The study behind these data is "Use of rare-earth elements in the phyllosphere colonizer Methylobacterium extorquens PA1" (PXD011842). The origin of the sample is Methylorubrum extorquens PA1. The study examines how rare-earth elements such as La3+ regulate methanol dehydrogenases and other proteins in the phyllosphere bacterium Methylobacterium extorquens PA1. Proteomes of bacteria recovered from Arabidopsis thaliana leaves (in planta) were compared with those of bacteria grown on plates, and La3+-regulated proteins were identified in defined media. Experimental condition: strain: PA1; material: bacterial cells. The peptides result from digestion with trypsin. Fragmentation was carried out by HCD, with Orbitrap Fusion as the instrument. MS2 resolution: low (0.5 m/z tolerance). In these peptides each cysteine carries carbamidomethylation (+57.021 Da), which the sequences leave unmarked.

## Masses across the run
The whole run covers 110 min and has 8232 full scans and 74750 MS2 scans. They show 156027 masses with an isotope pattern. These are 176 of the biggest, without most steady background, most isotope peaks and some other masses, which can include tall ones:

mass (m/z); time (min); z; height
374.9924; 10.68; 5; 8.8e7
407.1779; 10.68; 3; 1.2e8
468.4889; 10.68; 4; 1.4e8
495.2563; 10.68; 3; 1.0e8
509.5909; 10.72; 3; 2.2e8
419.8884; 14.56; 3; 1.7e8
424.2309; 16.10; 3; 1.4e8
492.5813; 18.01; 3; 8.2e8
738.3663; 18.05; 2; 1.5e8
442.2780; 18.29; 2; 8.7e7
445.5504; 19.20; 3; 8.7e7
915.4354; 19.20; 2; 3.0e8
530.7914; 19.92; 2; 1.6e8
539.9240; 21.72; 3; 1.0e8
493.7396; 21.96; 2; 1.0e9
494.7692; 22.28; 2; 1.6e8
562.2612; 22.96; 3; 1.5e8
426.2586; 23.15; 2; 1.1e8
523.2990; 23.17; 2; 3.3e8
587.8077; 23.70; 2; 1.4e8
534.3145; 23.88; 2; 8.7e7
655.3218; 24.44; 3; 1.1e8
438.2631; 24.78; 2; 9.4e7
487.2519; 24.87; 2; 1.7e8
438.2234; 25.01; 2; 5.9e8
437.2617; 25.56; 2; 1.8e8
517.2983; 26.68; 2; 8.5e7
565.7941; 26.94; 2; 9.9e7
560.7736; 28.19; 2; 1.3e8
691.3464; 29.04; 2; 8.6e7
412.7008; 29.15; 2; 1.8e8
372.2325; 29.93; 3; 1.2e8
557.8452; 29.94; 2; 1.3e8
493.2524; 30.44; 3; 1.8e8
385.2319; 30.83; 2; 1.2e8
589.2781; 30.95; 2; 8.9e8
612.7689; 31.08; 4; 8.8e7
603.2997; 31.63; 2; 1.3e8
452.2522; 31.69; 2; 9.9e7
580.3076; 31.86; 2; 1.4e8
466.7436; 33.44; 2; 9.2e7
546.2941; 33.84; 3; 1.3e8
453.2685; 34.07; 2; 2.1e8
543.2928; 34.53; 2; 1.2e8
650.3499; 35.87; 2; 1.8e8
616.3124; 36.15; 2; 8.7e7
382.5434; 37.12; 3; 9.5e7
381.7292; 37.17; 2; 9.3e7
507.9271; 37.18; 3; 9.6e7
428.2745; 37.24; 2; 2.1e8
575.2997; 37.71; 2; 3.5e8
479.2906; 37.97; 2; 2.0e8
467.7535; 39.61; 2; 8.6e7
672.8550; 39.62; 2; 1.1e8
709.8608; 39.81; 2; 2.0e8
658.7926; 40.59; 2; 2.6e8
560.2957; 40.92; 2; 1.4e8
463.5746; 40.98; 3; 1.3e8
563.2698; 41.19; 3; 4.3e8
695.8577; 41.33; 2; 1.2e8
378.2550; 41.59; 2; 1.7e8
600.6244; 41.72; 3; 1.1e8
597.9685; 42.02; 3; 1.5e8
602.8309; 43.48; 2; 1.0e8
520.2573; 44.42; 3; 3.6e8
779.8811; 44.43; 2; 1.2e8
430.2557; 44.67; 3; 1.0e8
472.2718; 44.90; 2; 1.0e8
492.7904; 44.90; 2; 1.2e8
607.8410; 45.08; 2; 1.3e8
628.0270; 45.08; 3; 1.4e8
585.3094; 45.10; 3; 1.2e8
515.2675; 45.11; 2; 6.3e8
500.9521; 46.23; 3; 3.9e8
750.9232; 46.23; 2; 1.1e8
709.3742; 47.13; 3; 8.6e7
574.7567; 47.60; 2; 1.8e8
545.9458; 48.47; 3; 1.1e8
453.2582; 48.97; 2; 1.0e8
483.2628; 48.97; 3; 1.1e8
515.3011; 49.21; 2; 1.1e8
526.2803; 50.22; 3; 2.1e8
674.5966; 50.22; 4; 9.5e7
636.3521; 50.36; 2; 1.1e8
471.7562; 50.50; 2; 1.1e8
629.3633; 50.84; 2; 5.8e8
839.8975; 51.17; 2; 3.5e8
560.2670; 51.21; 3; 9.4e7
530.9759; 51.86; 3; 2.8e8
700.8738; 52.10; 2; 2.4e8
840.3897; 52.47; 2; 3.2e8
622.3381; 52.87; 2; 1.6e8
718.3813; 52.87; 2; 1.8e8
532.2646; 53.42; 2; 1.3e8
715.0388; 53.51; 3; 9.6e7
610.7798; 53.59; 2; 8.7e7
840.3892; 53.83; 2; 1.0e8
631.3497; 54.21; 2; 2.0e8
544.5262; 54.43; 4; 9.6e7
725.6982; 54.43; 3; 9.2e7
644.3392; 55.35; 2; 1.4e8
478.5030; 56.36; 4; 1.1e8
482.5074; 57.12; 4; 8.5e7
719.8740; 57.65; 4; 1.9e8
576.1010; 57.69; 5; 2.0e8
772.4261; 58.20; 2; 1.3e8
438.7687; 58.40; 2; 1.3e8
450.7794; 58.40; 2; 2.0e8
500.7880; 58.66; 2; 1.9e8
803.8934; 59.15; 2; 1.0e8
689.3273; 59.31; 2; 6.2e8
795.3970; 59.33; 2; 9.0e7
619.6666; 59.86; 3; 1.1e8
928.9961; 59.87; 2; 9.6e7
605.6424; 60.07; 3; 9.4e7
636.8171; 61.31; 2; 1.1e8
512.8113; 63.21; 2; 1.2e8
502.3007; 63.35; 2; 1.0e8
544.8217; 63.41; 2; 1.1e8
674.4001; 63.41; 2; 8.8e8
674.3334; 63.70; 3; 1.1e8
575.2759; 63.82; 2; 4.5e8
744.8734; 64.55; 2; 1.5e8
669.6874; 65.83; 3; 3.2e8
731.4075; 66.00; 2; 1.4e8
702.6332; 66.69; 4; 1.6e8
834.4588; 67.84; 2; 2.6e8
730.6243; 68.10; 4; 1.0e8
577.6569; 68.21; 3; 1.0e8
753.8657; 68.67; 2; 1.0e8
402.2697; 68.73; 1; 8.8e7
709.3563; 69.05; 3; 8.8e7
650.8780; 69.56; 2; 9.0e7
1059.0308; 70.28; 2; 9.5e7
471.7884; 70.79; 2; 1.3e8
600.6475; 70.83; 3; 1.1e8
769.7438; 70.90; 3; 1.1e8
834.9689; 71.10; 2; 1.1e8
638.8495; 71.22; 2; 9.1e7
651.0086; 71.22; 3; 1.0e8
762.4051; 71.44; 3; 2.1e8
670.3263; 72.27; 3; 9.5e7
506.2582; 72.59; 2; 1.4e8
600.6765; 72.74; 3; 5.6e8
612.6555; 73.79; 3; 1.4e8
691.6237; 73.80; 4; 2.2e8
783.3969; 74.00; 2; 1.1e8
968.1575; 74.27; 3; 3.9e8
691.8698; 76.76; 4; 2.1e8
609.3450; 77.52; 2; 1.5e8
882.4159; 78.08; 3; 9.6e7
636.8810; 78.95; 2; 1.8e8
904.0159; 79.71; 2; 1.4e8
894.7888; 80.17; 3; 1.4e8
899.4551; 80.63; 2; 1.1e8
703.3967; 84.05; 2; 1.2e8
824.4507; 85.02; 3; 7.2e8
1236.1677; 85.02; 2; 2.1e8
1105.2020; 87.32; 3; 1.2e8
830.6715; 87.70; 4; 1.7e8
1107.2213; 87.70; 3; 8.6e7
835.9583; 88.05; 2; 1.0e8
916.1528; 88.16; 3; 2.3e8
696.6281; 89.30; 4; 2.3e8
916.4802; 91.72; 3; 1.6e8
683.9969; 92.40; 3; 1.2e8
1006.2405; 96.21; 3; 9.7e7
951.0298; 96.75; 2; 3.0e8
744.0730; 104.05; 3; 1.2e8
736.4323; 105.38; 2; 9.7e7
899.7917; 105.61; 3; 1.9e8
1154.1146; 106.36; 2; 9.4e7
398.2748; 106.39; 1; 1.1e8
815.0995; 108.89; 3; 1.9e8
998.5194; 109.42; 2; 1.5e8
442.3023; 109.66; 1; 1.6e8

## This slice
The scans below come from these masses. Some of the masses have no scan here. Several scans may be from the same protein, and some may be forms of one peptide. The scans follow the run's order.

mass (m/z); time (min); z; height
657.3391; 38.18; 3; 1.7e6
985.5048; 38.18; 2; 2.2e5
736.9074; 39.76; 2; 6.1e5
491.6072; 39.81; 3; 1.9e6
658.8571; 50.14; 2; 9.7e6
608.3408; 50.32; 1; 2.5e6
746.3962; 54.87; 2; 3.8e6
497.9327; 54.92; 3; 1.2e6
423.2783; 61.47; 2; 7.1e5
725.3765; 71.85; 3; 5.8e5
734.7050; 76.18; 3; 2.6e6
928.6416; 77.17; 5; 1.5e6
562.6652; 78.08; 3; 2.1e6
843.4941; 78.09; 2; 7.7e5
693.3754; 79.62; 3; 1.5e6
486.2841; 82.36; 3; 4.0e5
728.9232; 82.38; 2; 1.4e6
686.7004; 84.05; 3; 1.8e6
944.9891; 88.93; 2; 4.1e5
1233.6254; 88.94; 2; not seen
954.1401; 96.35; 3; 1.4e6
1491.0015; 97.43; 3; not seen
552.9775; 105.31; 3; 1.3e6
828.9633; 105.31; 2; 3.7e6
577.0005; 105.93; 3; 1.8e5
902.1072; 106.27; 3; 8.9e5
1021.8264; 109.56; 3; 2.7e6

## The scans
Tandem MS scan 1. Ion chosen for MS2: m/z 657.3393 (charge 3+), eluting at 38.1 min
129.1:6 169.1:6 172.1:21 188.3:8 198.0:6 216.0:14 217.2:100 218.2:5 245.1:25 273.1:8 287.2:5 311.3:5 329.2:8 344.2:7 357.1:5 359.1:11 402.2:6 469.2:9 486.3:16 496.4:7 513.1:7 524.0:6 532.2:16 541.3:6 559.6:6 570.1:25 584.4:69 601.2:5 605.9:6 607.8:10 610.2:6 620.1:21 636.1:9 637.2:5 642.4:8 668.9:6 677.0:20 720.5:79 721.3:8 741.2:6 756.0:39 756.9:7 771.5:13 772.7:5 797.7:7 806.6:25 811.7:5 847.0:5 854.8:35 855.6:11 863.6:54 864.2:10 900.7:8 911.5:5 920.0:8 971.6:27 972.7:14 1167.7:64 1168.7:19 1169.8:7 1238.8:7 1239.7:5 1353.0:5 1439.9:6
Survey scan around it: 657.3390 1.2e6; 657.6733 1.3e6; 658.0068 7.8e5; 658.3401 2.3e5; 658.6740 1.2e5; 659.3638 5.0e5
Ranking:
  MLNTASNAPVAEERPLEK: high
From: Helix-turn-helix transcriptional regulator (BK022_19840, A0A1S1P423, Methylorubrum extorquens)
Interpreted peaks: 129.1 y1-H2O, 217.2 a2, 245.1 b2, 359.1 b3, 486.3 y4, 584.4 y10 2+, 601.2 b6-NH3, 620.1 y11 2+, 642.4 y5, 677.0 y12 2+, 720.5 y13 2+, 756.0 y14 2+, 771.5 y6, 806.6 y15 2+, 863.6 y16 2+, 920.0 y17 2+, 971.6 y8, 972.7 y8 iso1, 1167.7 y10, 1168.7 y10 iso1, 1238.8 y11, 1239.7 y11 iso1, 1439.9 y13

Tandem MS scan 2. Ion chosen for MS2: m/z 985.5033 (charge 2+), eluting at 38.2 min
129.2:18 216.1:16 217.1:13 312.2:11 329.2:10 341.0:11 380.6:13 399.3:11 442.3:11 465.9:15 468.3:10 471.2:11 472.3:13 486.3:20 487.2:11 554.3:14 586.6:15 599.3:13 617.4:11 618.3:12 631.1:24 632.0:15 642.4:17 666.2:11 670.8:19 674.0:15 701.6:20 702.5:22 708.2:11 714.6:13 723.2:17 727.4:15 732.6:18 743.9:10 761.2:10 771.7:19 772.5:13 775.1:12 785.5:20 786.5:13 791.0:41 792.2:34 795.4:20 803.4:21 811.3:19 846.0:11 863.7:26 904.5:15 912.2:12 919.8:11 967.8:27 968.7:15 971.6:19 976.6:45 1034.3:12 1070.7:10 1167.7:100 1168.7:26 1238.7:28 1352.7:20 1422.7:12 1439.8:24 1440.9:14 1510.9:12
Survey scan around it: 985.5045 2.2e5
The same neutral mass as scan 1, at another charge and at about the same time. Recurring here: scan 1's y4, y5, y8, y10, y11, y13 and y16 2+.
Ranking:
  MLNTASNAPVAEERPLEK: high
From: Helix-turn-helix transcriptional regulator (BK022_19840, A0A1S1P423, Methylorubrum extorquens)
Interpreted peaks: 129.2 y1-H2O, 442.3 b4-H2O, 486.3 y4, 618.3 b6, 642.4 y5, 785.5 b8-H2O, 786.5 b8-H2O iso1, 803.4 b8, 863.7 y16 2+, 971.6 y8, 976.6 prec-H2O 2+, 1167.7 y10, 1168.7 y10 iso1, 1238.7 y11, 1352.7 y12, 1422.7 y13-NH3, 1439.8 y13, 1440.9 y13 iso1, 1510.9 y14

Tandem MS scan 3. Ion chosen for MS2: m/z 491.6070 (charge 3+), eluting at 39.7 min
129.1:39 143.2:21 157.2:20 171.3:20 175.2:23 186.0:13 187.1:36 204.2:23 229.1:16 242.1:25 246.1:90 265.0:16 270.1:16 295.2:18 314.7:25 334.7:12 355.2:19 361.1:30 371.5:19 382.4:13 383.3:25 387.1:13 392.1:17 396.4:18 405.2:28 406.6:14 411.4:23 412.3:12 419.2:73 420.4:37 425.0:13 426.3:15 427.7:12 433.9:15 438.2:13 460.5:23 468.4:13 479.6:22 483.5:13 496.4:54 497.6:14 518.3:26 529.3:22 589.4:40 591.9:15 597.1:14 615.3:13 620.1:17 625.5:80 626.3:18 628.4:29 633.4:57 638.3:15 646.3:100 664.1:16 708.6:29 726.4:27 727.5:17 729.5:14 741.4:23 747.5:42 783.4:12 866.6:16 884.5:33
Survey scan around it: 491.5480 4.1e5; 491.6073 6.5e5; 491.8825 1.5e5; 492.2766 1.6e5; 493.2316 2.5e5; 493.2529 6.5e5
Ranking:
  RILIETTGVEDAR: high
From: ATPase associated with various cellular activities AAA_3 (Mchl_1736, B7KU94, Methylorubrum extorquens)
Interpreted peaks: 129.1 a1, 175.2 y1, 229.1 y2-NH3, 242.1 a2, 246.1 y2, 270.1 b2, 361.1 y3, 383.3 b3, 425.0 y8 2+, 496.4 b4, 497.6 b4 iso1, 589.4 y5, 625.5 b5, 626.3 b5 iso1, 646.3 y6, 726.4 b6, 747.5 y7, 884.5 b8

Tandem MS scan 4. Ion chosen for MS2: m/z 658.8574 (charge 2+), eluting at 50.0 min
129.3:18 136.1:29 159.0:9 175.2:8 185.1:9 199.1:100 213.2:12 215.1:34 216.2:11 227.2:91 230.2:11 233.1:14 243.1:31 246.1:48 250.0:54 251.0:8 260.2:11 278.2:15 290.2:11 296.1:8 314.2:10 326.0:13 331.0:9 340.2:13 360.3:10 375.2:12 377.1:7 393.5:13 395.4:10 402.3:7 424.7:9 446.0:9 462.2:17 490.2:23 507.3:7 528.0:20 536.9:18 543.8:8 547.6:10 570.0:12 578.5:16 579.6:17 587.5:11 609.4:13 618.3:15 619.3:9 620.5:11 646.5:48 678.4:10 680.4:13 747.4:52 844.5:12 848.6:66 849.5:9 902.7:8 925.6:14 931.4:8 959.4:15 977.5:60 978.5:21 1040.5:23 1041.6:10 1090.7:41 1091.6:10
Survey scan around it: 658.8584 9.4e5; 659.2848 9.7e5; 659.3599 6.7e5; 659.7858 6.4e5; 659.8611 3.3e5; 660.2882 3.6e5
Compared with scan 3, the neutral mass is about 156.10 Da lighter. The peaks in common include scan 3's y1, y2, y6 and y7. Moved by the same mass: scan 3's b3 to 227.2 (b2 here), b4 to 340.2 (b3 here).
Ranking:
  ILIETTGVEDAR: high
From: ATPase associated with various cellular activities AAA_3 (Mchl_1736, B7KU94, Methylorubrum extorquens)
Interpreted peaks: 175.2 y1, 199.1 a2, 227.2 b2, 246.1 y2, 340.2 b3, 490.2 y4, 646.5 y6, 747.4 y7, 848.6 y8, 849.5 y8 iso1, 977.5 y9, 978.5 y9 iso1, 1090.7 y10, 1091.6 y10 iso1

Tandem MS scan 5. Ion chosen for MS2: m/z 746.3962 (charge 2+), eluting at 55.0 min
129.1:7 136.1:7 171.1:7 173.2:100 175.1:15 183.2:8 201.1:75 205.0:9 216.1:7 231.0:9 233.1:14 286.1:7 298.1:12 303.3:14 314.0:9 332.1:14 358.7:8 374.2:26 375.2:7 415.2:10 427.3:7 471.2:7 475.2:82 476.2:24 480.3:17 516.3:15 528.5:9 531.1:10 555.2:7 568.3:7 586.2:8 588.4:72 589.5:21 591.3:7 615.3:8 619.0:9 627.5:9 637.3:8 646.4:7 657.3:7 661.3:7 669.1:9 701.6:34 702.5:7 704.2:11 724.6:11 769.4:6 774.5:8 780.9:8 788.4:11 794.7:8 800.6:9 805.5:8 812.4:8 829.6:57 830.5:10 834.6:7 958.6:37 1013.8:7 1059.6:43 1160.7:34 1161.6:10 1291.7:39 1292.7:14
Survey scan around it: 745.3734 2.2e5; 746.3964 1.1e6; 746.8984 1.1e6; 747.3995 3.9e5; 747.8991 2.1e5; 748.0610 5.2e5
Ranking:
  TVMTTEQLLTAQR: high
From: ATPase associated with various cellular activities AAA_3 (Mchl_1736, B7KU94, Methylorubrum extorquens)
Interpreted peaks: 173.2 a2, 175.1 y1, 183.2 b2-H2O, 201.1 b2, 303.3 y2, 332.1 b3, 374.2 y3, 375.2 y3 iso1, 415.2 b4-H2O, 475.2 y4, 476.2 y4 iso1, 516.3 b5-H2O, 588.4 y5, 589.5 y5 iso1, 701.6 y6, 702.5 y6 iso1, 774.5 b7-NH3, 812.4 y7-NH3, 829.6 y7, 830.5 y7 iso1, 958.6 y8, 1059.6 y9, 1160.7 y10, 1161.6 y10 iso1, 1291.7 y11, 1292.7 y11 iso1

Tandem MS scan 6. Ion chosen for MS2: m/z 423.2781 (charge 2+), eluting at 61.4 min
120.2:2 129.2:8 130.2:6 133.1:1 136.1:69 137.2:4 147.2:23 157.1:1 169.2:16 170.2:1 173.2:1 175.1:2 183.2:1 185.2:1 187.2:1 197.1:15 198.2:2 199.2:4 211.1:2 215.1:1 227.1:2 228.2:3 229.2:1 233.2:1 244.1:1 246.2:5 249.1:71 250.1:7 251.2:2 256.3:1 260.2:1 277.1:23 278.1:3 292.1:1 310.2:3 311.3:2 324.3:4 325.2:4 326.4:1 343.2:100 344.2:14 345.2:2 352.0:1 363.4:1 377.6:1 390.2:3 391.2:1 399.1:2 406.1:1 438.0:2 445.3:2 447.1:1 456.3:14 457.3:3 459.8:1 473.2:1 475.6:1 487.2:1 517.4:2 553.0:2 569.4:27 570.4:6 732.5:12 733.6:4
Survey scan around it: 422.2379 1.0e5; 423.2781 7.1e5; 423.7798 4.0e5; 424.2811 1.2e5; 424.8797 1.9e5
Ranking:
  LYLLPVK: high
From: Aerobic magnesium-protoporphyrin IX monomethyl ester [oxidative] cyclase (acsF, A0AAX3WH39, Methylorubrum extorquens)
Interpreted peaks: 136.1 Y immonium, 147.2 y1, 228.2 y2-H2O, 246.2 y2, 249.1 a2, 277.1 b2, 325.2 y3-H2O, 343.2 y3, 390.2 b3, 456.3 y4, 457.3 y4 iso1, 569.4 y5, 570.4 y5 iso1, 732.5 y6, 733.6 y6 iso1

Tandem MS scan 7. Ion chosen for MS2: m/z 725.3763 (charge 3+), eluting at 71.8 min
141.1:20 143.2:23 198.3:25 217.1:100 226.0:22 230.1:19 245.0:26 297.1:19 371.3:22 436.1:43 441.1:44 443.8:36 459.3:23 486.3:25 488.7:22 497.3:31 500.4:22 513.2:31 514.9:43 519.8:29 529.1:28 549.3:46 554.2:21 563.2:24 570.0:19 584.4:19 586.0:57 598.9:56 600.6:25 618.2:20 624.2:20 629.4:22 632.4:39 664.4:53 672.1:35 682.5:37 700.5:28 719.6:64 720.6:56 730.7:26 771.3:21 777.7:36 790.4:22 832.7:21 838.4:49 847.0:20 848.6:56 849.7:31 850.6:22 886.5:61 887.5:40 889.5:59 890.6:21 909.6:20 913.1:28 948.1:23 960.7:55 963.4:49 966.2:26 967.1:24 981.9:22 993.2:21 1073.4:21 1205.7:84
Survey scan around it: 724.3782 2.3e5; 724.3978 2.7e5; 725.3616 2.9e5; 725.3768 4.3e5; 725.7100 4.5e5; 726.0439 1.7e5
Ranking:
  ERDLSVADLGSAAGISPGMISK: high
From: Helix-turn-helix transcriptional regulator (BK022_19840, A0A1S1P423, Methylorubrum extorquens)
Interpreted peaks: 443.8 b8 2+, 500.4 b9 2+, 529.1 b10 2+, 584.4 b5-NH3, 632.4 y6, 672.1 b14 2+, 682.5 y21 3+ or b6-H2O, 700.5 b6, 771.3 b7, 832.7 y8, 886.5 b8, 887.5 b8 iso1, 889.5 y9, 890.6 y9 iso1, 960.7 y10

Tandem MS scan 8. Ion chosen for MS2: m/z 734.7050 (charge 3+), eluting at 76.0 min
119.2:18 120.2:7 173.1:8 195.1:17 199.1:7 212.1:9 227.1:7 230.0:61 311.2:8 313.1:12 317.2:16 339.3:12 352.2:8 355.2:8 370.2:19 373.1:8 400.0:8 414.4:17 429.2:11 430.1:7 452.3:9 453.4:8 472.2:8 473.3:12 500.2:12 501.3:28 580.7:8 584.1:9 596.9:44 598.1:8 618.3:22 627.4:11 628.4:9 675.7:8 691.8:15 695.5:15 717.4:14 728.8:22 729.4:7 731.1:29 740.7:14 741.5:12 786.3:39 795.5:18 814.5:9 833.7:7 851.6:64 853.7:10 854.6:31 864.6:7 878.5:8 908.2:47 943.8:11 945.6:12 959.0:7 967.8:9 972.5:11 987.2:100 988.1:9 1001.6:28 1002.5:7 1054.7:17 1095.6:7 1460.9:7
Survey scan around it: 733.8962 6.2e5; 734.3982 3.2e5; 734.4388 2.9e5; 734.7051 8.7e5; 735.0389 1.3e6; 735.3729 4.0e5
Ranking:
  TQSALLQAMQEHFVSVAGER: high
From: ATPase associated with various cellular activities AAA_3 (Mchl_1736, B7KU94, Methylorubrum extorquens)
Interpreted peaks: 212.1 b2-H2O, 230.0 b2, 317.2 b3, 370.2 b4-H2O, 473.3 a5, 501.3 b5, 618.3 y6, 695.5 y12 2+, 717.4 y7, 728.8 prec-H2O 3+, 731.1 y13 2+, 795.5 b8-H2O, 851.6 y15 2+, 864.6 y8, 908.2 y16 2+, 943.8 y17 2+, 987.2 y18 2+, 1001.6 y9, 1002.5 y9 iso1, 1460.9 y13

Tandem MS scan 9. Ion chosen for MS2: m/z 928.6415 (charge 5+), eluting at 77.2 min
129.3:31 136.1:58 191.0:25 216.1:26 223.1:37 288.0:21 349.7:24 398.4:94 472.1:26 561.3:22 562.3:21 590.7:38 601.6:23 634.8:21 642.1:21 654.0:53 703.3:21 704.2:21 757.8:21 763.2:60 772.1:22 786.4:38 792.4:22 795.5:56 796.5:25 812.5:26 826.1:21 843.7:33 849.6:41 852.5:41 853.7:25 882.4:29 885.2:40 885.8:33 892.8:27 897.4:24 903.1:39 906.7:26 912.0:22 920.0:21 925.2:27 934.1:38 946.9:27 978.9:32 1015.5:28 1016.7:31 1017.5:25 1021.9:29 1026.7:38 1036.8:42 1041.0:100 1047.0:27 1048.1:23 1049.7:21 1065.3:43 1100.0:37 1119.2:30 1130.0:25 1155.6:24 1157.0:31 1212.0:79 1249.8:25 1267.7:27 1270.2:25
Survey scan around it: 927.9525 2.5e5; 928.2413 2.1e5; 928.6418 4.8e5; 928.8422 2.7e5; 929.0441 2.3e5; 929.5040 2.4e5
Ranking: none found

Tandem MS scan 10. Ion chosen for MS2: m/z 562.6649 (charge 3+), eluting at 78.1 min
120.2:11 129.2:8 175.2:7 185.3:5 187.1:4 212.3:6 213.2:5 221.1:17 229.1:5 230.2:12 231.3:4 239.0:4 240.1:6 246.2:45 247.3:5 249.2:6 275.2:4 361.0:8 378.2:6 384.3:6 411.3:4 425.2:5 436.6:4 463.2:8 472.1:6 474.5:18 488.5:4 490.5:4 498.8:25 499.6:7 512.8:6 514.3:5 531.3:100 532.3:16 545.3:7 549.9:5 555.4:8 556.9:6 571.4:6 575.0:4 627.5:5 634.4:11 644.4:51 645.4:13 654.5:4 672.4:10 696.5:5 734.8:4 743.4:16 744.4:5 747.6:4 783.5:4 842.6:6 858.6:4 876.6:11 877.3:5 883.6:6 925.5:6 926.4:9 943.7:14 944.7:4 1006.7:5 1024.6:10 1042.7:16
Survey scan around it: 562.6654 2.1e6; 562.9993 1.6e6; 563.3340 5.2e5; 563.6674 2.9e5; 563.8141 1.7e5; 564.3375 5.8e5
Ranking:
  TKLVETLGTVLGLDAR: high
From: ATPase associated with various cellular activities AAA_3 (Mchl_1736, B7KU94, Methylorubrum extorquens)
Interpreted peaks: 175.2 y1, 230.2 b2, 246.2 y2, 361.0 y3, 474.5 y4, 498.8 y10-H2O 2+, 514.3 y5-NH3, 531.3 y5, 532.3 y5 iso1, 571.4 b5, 644.4 y6, 645.4 y6 iso1, 672.4 b6 or y13 2+, 743.4 y7, 744.4 y7 iso1, 842.6 b8, 943.7 b9, 944.7 b9 iso1, 1024.6 b10-H2O, 1042.7 b10

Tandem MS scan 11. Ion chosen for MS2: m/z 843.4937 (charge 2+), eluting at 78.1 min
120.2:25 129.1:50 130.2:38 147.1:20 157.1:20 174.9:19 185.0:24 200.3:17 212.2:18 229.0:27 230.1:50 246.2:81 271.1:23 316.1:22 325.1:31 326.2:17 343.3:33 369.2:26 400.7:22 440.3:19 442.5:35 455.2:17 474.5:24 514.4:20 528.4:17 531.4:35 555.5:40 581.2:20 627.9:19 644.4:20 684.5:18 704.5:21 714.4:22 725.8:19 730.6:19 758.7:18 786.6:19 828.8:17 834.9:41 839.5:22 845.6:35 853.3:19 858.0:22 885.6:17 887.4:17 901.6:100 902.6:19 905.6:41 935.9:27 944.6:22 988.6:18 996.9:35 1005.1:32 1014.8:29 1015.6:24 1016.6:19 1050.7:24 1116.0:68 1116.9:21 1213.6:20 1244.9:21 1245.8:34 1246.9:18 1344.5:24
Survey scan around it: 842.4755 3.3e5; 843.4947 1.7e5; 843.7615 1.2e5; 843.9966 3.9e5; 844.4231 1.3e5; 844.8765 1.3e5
Same neutral mass as scan 10, at another charge and at about the same time. Recurring here: scan 10's b2, y2, y4, y5 and y6.
Ranking:
  TKLVETLGTVLGLDAR: high
From: ATPase associated with various cellular activities AAA_3 (Mchl_1736, B7KU94, Methylorubrum extorquens)
Interpreted peaks: 157.1 y1-H2O, 212.2 b2-H2O, 230.1 b2, 246.2 y2, 343.3 b3, 442.5 b4, 474.5 y4, 514.4 y5-NH3, 531.4 y5, 644.4 y6, 834.9 prec-H2O 2+, 901.6 y9, 902.6 y9 iso1, 1014.8 y10, 1116.0 y11, 1116.9 y11 iso1, 1244.9 y12

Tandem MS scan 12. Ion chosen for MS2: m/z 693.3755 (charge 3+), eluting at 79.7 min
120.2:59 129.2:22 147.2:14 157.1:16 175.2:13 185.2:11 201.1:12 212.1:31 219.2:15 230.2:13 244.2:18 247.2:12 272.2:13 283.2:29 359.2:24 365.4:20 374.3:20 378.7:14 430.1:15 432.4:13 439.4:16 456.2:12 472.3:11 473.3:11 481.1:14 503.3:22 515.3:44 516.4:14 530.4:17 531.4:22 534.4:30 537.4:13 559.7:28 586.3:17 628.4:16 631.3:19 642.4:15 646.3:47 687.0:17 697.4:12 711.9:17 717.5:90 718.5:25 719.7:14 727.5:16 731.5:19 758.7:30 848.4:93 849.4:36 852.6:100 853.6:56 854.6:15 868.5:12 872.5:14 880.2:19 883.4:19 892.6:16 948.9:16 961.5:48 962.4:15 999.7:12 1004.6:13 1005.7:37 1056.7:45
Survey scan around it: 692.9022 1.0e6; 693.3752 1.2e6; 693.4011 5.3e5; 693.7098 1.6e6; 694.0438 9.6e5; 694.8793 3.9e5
Ranking:
  FVKGPVFTQLLMADEINR: high
From: ATPase associated with various cellular activities AAA_3 (Mchl_1736, B7KU94, Methylorubrum extorquens)
Interpreted peaks: 120.2 F immonium, 157.1 y1-H2O, 175.2 y1, 219.2 a2, 247.2 b2, 272.2 y2-NH3, 432.4 b4, 503.3 b9 2+, 531.4 y4, 628.4 b6, 646.3 y5, 717.5 y6, 718.5 y6 iso1, 848.4 y7, 849.4 y7 iso1, 852.6 y15 2+, 961.5 y8, 962.4 y8 iso1, 1004.6 b9

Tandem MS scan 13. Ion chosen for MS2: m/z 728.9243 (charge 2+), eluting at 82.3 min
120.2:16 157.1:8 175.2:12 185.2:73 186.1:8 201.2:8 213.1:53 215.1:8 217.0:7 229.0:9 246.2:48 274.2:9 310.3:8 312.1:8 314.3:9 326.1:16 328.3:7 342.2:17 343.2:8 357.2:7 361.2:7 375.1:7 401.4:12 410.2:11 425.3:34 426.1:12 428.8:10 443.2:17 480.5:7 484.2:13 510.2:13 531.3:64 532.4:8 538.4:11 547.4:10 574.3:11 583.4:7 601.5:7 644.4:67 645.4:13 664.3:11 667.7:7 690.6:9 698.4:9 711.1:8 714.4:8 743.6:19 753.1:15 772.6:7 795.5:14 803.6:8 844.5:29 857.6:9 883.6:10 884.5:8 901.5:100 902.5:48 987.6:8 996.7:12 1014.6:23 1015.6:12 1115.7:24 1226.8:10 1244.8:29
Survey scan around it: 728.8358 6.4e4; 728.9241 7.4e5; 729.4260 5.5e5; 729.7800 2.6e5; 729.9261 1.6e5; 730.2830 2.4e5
Compared with scan 11, the neutral mass is about 229.14 Da lighter. Recurring here: that scan's y2, y5, y6, y9, y10, y11 and y12. Shifted by that mass: that scan's b4 to 213.1 (b2 here).
Ranking:
  LVETLGTVLGLDAR: high
From: ATPase associated with various cellular activities AAA_3 (Mchl_1736, B7KU94, Methylorubrum extorquens)
Interpreted peaks: 157.1 y1-H2O, 175.2 y1, 185.2 a2, 213.1 b2, 246.2 y2, 314.3 a3, 342.2 b3, 361.2 y3, 425.3 b4-H2O, 426.1 b4-H2O iso1, 443.2 b4, 531.3 y5, 532.4 y5 iso1, 538.4 b5-H2O, 644.4 y6, 645.4 y6 iso1, 714.4 b7, 743.6 y7, 795.5 b8-H2O, 844.5 y8, 901.5 y9, 902.5 y9 iso1, 1014.6 y10, 1015.6 y10 iso1, 1115.7 y11, 1244.8 y12

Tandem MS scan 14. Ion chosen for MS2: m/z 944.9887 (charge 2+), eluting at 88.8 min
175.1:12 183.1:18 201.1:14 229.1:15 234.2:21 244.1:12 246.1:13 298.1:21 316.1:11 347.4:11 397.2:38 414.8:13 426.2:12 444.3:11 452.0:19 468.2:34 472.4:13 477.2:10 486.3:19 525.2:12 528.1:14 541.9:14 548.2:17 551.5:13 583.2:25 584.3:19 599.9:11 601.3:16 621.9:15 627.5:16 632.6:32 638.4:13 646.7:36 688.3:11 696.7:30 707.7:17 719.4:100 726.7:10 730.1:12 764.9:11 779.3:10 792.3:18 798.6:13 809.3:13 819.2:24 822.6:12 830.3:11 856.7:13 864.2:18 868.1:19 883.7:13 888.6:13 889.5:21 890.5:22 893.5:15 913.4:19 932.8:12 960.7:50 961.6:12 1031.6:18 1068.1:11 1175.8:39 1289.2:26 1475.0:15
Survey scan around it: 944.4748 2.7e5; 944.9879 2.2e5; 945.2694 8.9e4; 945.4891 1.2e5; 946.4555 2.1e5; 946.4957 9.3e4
Relative to scan 7, the neutral mass is about 285.14 Da lighter. The peaks in common include that scan's y6, y9 and y10. Moved by the same mass: that scan's b7 to 486.3 (b5 here), b8 to 601.3 (b6 here).
Ranking:
  DLSVADLGSAAGISPGMISK: high
From: Helix-turn-helix transcriptional regulator (BK022_19840, A0A1S1P423, Methylorubrum extorquens)
Interpreted peaks: 201.1 a2, 229.1 b2, 234.2 y2, 298.1 b3-H2O, 316.1 b3, 347.4 y3, 397.2 b4-H2O, 468.2 b5-H2O, 486.3 b5, 601.3 b6, 632.6 y6, 719.4 y7, 889.5 y9, 960.7 y10, 961.6 y10 iso1, 1031.6 y11, 1175.8 y13, 1475.0 y16

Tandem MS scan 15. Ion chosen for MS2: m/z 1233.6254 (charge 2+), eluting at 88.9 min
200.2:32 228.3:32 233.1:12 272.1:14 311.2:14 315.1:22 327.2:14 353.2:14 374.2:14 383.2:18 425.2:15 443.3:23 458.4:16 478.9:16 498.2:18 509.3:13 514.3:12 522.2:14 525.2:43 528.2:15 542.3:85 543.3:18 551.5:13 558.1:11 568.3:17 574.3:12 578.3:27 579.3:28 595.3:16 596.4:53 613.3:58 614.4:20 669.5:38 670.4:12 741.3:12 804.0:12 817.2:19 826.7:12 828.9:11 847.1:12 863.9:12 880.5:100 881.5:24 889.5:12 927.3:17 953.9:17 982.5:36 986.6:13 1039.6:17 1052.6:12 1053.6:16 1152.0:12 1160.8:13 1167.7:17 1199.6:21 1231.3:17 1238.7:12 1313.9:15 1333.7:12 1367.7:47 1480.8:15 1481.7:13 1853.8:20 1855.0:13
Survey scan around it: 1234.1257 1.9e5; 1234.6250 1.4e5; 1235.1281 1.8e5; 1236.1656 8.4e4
Ranking:
  NLTNVAPYLIEADATPNPGGWPR: high
From: SURF1-like protein (KEC54_17950, A0AAX3WAV1, Methylorubrum extorquens)
Interpreted peaks: 200.2 a2, 228.3 b2, 272.1 y2, 311.2 b3-H2O, 425.2 b4-H2O, 443.3 b4, 458.4 y3, 498.2 y4-NH3, 514.3 a5, 525.2 b5-NH3, 542.3 b5, 543.3 b5 iso1, 595.3 b6-H2O, 596.4 b6-NH3, 613.3 b6, 614.4 b6 iso1, 669.5 y6, 670.4 y6 iso1, 741.3 y14 2+, 880.5 y8, 881.5 y8 iso1, 986.6 b9, 1052.6 y10, 1167.7 y11, 1238.7 y12, 1367.7 y13, 1480.8 y14, 1481.7 y14 iso1, 1853.8 y17, 1855.0 y17 iso1

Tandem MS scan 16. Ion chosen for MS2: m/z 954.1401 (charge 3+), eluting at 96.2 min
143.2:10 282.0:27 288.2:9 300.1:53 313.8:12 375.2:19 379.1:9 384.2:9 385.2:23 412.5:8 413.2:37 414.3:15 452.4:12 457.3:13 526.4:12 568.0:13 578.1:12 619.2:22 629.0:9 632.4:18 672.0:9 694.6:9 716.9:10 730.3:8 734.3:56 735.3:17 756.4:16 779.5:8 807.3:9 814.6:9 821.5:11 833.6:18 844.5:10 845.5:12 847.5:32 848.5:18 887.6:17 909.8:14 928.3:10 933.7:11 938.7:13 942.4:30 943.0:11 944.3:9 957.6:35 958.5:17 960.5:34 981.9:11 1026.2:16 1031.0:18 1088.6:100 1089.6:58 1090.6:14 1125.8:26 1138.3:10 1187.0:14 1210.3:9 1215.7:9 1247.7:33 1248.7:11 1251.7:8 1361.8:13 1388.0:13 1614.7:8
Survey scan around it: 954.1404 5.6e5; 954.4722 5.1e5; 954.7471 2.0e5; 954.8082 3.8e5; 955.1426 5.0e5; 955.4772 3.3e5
Ranking:
  RVQFTPDLMPSDILGTEILDEDAER: high
From: ATPase associated with various cellular activities AAA_3 (Mchl_1736, B7KU94, Methylorubrum extorquens)
Interpreted peaks: 375.2 y3, 384.2 b3, 619.2 y5, 632.4 b5, 672.0 y12-H2O 2+, 694.6 b12 2+, 734.3 y6, 735.3 y6 iso1, 844.5 b7, 847.5 y7, 848.5 y7 iso1, 957.6 b8, 958.5 b8 iso1, 960.5 y8, 1088.6 b9, 1089.6 y9, 1090.6 y9 iso1, 1247.7 y11, 1248.7 y11 iso1

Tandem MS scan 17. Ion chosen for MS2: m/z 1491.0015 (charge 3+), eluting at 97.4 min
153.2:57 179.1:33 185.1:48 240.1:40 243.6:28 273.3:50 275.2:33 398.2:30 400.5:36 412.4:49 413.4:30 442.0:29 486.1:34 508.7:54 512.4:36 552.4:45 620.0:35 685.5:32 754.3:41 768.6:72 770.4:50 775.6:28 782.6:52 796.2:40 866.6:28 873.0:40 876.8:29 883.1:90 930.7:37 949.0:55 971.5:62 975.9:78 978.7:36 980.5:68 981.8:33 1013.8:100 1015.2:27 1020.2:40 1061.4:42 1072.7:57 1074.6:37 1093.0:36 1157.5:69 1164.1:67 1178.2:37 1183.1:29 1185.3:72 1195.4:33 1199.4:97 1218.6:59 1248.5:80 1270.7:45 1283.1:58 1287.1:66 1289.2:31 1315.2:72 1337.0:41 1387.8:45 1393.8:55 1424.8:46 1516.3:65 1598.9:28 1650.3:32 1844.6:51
Ranking: unassigned

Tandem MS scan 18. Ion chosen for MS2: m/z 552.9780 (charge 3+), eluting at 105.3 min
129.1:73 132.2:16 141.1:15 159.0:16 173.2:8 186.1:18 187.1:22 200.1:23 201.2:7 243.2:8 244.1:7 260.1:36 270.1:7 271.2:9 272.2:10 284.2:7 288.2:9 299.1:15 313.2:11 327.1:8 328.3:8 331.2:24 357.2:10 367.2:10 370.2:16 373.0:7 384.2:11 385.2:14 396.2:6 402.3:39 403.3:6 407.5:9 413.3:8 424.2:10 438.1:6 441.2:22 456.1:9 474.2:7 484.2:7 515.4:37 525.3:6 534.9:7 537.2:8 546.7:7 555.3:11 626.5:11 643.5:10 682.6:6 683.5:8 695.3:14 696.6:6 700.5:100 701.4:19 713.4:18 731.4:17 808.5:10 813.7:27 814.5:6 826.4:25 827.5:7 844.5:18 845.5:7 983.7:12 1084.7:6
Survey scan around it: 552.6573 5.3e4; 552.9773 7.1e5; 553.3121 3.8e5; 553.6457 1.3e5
Ranking:
  ADGETVTGLIGQLAAKL: high
From: ATPase associated with various cellular activities AAA_3 (Mchl_1736, B7KU94, Methylorubrum extorquens)
Interpreted peaks: 132.2 y1, 159.0 a2, 187.1 b2, 243.2 y2-NH3, 260.1 y2, 313.2 y3-H2O, 331.2 y3, 357.2 b8-H2O 2+, 402.3 y4, 403.3 y4 iso1, 407.5 y8 2+, 456.1 b5-H2O, 474.2 b5, 515.4 y5, 555.3 b6-H2O, 626.5 y6-NH3, 643.5 y6, 682.6 y7-H2O, 683.5 y7-NH3, 700.5 y7, 701.4 y7 iso1, 713.4 b8-H2O, 731.4 b8, 813.7 y8, 814.5 y8 iso1, 826.4 b9-H2O, 827.5 b9-H2O iso1, 844.5 b9, 845.5 b9 iso1, 983.7 y10, 1084.7 y11

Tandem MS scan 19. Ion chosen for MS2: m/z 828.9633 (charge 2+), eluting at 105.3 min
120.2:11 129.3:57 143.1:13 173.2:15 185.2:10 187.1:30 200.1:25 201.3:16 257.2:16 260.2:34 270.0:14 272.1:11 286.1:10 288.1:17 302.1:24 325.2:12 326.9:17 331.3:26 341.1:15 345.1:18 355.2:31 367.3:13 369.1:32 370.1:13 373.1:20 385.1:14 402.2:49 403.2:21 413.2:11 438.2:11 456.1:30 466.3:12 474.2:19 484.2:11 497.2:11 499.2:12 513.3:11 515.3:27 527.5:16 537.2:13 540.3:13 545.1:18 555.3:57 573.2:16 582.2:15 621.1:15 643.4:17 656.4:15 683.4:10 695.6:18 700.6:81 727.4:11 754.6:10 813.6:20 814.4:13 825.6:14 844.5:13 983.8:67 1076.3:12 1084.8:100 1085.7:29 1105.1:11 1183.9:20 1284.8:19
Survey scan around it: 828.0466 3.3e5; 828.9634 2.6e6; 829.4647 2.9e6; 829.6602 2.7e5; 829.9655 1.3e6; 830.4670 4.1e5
The same neutral mass as scan 18, in a different charge state and at about the same time. The peaks in common include that scan's y3, y4, y5, y6, y7, y8, y10 and y11.
Ranking:
  ADGETVTGLIGQLAAKL: high
From: ATPase associated with various cellular activities AAA_3 (Mchl_1736, B7KU94, Methylorubrum extorquens)
Interpreted peaks: 187.1 b2, 260.2 y2, 331.3 y3, 345.1 a4, 355.2 b4-H2O, 373.1 b4, 402.2 y4, 456.1 b5-H2O, 474.2 b5, 515.3 y5, 545.1 a6, 555.3 b6-H2O, 573.2 b6, 643.4 y6, 656.4 b7-H2O, 683.4 y7-NH3, 700.6 y7, 813.6 y8, 844.5 b9, 983.8 y10, 1084.8 y11, 1085.7 y11 iso1, 1183.9 y12, 1284.8 y13

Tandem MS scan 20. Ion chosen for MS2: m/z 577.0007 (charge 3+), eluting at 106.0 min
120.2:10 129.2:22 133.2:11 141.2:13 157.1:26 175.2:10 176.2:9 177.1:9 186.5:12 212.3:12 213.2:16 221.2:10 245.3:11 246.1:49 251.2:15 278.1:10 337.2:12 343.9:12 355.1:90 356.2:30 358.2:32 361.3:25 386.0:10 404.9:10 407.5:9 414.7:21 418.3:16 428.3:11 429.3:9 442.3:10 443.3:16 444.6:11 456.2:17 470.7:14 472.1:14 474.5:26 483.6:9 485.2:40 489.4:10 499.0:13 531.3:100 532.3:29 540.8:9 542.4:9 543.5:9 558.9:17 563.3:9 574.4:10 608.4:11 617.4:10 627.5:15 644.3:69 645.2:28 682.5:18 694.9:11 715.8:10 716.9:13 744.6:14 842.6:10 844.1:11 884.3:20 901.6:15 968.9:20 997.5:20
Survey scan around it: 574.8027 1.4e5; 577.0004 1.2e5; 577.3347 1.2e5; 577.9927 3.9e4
Compared with scan 10, the neutral mass is about 43.01 Da heavier. The peaks in common include that scan's y1, y2, y3, y4, y5 and y6.
Ranking:
  [+43.0058]-TKLVETLGTVLGLDAR: medium
  TK[+43.0058]LVETLGTVLGLDAR: very low
Localization is not certain.
From: ATPase associated with various cellular activities AAA_3 (Mchl_1736, B7KU94, Methylorubrum extorquens), if the peptide is right
Interpreted peaks for the leading candidate: 175.2 y1, 245.3 a2, 246.1 y2, 358.2 a3 or b6 2+, 361.3 y3, 443.3 b8 2+, 474.5 y4, 485.2 b4 or b9-H2O 2+, 531.3 y5, 532.3 y5 iso1, 543.5 b10 2+, 644.3 y6, 645.2 y6 iso1, 901.6 y9

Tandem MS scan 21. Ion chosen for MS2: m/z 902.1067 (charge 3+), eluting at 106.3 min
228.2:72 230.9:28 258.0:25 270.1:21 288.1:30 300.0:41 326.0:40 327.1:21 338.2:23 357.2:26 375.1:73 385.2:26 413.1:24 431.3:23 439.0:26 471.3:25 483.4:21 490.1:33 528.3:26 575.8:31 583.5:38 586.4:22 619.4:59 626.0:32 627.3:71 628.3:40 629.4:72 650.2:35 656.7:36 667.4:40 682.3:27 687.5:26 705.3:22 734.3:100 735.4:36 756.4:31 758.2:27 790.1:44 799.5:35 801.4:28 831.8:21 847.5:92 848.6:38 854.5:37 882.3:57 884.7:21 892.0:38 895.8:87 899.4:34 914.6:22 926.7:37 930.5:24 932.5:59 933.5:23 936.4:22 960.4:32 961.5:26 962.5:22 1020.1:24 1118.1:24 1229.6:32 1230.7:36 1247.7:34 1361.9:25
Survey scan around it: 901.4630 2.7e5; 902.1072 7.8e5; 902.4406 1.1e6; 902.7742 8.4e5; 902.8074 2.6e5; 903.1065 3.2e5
Relative to scan 16, the neutral mass is about 156.10 Da lighter. Recurring here: scan 16's y5, y6, y7, y8 and y11. Shifted by that mass: scan 16's b3 to 228.2 (b2 here), b8 to 801.4 (b7 here), b9 to 932.5 (b8 here).
Ranking:
  VQFTPDLMPSDILGTEILDEDAER: fairly high
From: ATPase associated with various cellular activities AAA_3 (Mchl_1736, B7KU94, Methylorubrum extorquens)
Interpreted peaks: 228.2 b2, 357.2 b3-H2O or y3-H2O, 375.1 y3 or b3, 490.1 y4, 619.4 y5, 734.3 y6, 735.4 y6 iso1, 758.2 b14 2+, 799.5 b15-H2O 2+, 801.4 b7, 847.5 y7, 848.6 y7 iso1, 914.6 b8-H2O, 932.5 b8, 933.5 b8 iso1, 960.4 y8, 1247.7 y11

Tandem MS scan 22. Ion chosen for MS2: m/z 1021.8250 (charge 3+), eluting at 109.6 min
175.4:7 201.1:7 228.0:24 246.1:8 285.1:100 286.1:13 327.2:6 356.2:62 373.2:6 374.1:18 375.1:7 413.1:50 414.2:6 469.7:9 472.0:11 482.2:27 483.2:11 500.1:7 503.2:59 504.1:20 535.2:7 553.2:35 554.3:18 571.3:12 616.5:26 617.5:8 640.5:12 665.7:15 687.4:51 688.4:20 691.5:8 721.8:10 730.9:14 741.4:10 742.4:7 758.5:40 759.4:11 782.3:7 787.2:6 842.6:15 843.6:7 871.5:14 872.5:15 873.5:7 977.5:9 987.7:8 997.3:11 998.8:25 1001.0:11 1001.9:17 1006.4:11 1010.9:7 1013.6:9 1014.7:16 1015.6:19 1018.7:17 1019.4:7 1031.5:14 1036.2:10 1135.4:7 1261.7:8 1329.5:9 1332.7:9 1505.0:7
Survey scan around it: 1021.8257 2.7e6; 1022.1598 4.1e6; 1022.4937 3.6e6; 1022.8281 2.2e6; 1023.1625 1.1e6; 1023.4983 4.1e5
Ranking:
  [+27.9949]-AQGAGSASTTSLDDGIVATAETCLAAIEQAR: fairly high
From: ATPase associated with various cellular activities AAA_3 (Mchl_1736, B7KU94, Methylorubrum extorquens)
Interpreted peaks: 228.0 b2, 246.1 y2, 285.1 b3, 356.2 b4, 374.1 y3, 413.1 b5, 414.2 b5 iso1, 482.2 b6-H2O, 483.2 b6-H2O iso1, 500.1 b6, 503.2 y4, 504.1 y4 iso1, 553.2 b7-H2O, 571.3 b7, 616.5 y5, 617.5 y5 iso1, 687.4 y6, 688.4 y6 iso1, 721.8 b16-H2O 2+, 730.9 b16 2+, 741.4 y7-NH3 or b9-H2O, 758.5 y7, 759.4 y7 iso1, 871.5 y8, 1013.6 y9-H2O, 1031.5 y9, 1261.7 y11, 1329.5 b15-H2O, 1332.7 y12

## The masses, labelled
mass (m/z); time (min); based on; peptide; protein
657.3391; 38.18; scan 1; MLNTASNAPVAEERPLEK; Helix-turn-helix transcriptional regulator (A0A1S1P423)
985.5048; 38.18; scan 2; MLNTASNAPVAEERPLEK; Helix-turn-helix transcriptional regulator (A0A1S1P423)
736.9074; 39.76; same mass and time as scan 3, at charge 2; RILIETTGVEDAR; ATPase associated with various cellular activities AAA_3 (B7KU94)
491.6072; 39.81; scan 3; RILIETTGVEDAR; ATPase associated with various cellular activities AAA_3 (B7KU94)
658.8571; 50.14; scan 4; ILIETTGVEDAR; ATPase associated with various cellular activities AAA_3 (B7KU94)
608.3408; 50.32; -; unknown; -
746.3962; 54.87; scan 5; TVMTTEQLLTAQR; ATPase associated with various cellular activities AAA_3 (B7KU94)
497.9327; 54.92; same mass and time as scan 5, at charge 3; TVMTTEQLLTAQR; ATPase associated with various cellular activities AAA_3 (B7KU94)
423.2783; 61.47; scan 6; LYLLPVK; acsF
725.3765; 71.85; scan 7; ERDLSVADLGSAAGISPGMISK; Helix-turn-helix transcriptional regulator (A0A1S1P423)
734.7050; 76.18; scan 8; TQSALLQAMQEHFVSVAGER; ATPase associated with various cellular activities AAA_3 (B7KU94)
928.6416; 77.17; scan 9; unknown; -
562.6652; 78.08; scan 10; TKLVETLGTVLGLDAR; ATPase associated with various cellular activities AAA_3 (B7KU94)
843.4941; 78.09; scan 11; TKLVETLGTVLGLDAR; ATPase associated with various cellular activities AAA_3 (B7KU94)
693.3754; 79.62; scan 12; FVKGPVFTQLLMADEINR; ATPase associated with various cellular activities AAA_3 (B7KU94)
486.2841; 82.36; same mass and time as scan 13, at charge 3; LVETLGTVLGLDAR; ATPase associated with various cellular activities AAA_3 (B7KU94)
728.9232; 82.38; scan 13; LVETLGTVLGLDAR; ATPase associated with various cellular activities AAA_3 (B7KU94)
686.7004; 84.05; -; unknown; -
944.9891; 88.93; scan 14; DLSVADLGSAAGISPGMISK; Helix-turn-helix transcriptional regulator (A0A1S1P423)
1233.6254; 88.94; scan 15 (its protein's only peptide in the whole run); NLTNVAPYLIEADATPNPGGWPR; SURF1-like protein (A0AAX3WAV1) (rests on one peptide)
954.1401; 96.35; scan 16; RVQFTPDLMPSDILGTEILDEDAER; ATPase associated with various cellular activities AAA_3 (B7KU94)
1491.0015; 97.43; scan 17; unknown; -
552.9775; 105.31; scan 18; ADGETVTGLIGQLAAKL; ATPase associated with various cellular activities AAA_3 (B7KU94)
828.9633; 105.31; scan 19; ADGETVTGLIGQLAAKL; ATPase associated with various cellular activities AAA_3 (B7KU94)
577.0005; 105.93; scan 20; [+43.0058]-TKLVETLGTVLGLDAR (uncertain); ATPase associated with various cellular activities AAA_3 (B7KU94), if the peptide is right
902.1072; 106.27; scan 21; VQFTPDLMPSDILGTEILDEDAER; ATPase associated with various cellular activities AAA_3 (B7KU94)
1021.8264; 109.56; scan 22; [+27.9949]-AQGAGSASTTSLDDGIVATAETCLAAIEQAR; ATPase associated with various cellular activities AAA_3 (B7KU94)

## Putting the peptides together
- Scans 1, 2, 7 and 14: 3 peptides of Helix-turn-helix transcriptional regulator (BK022_19840, A0A1S1P423, Methylorubrum extorquens). These scans cover residues 1-18 and 30-51 of its 201 residues.
- Scans 3, 4, 5, 8, 10, 11, 12, 13, 16, 18, 19, 21 and 22: 11 peptides of ATPase associated with various cellular activities AAA_3 (Mchl_1736, B7KU94, Methylorubrum extorquens). These scans cover residues 2-32, 70-110, 116-133, 138-157, 205-217, 220-232 and 320-336 of its 336 residues. Scan 20 may belong here too.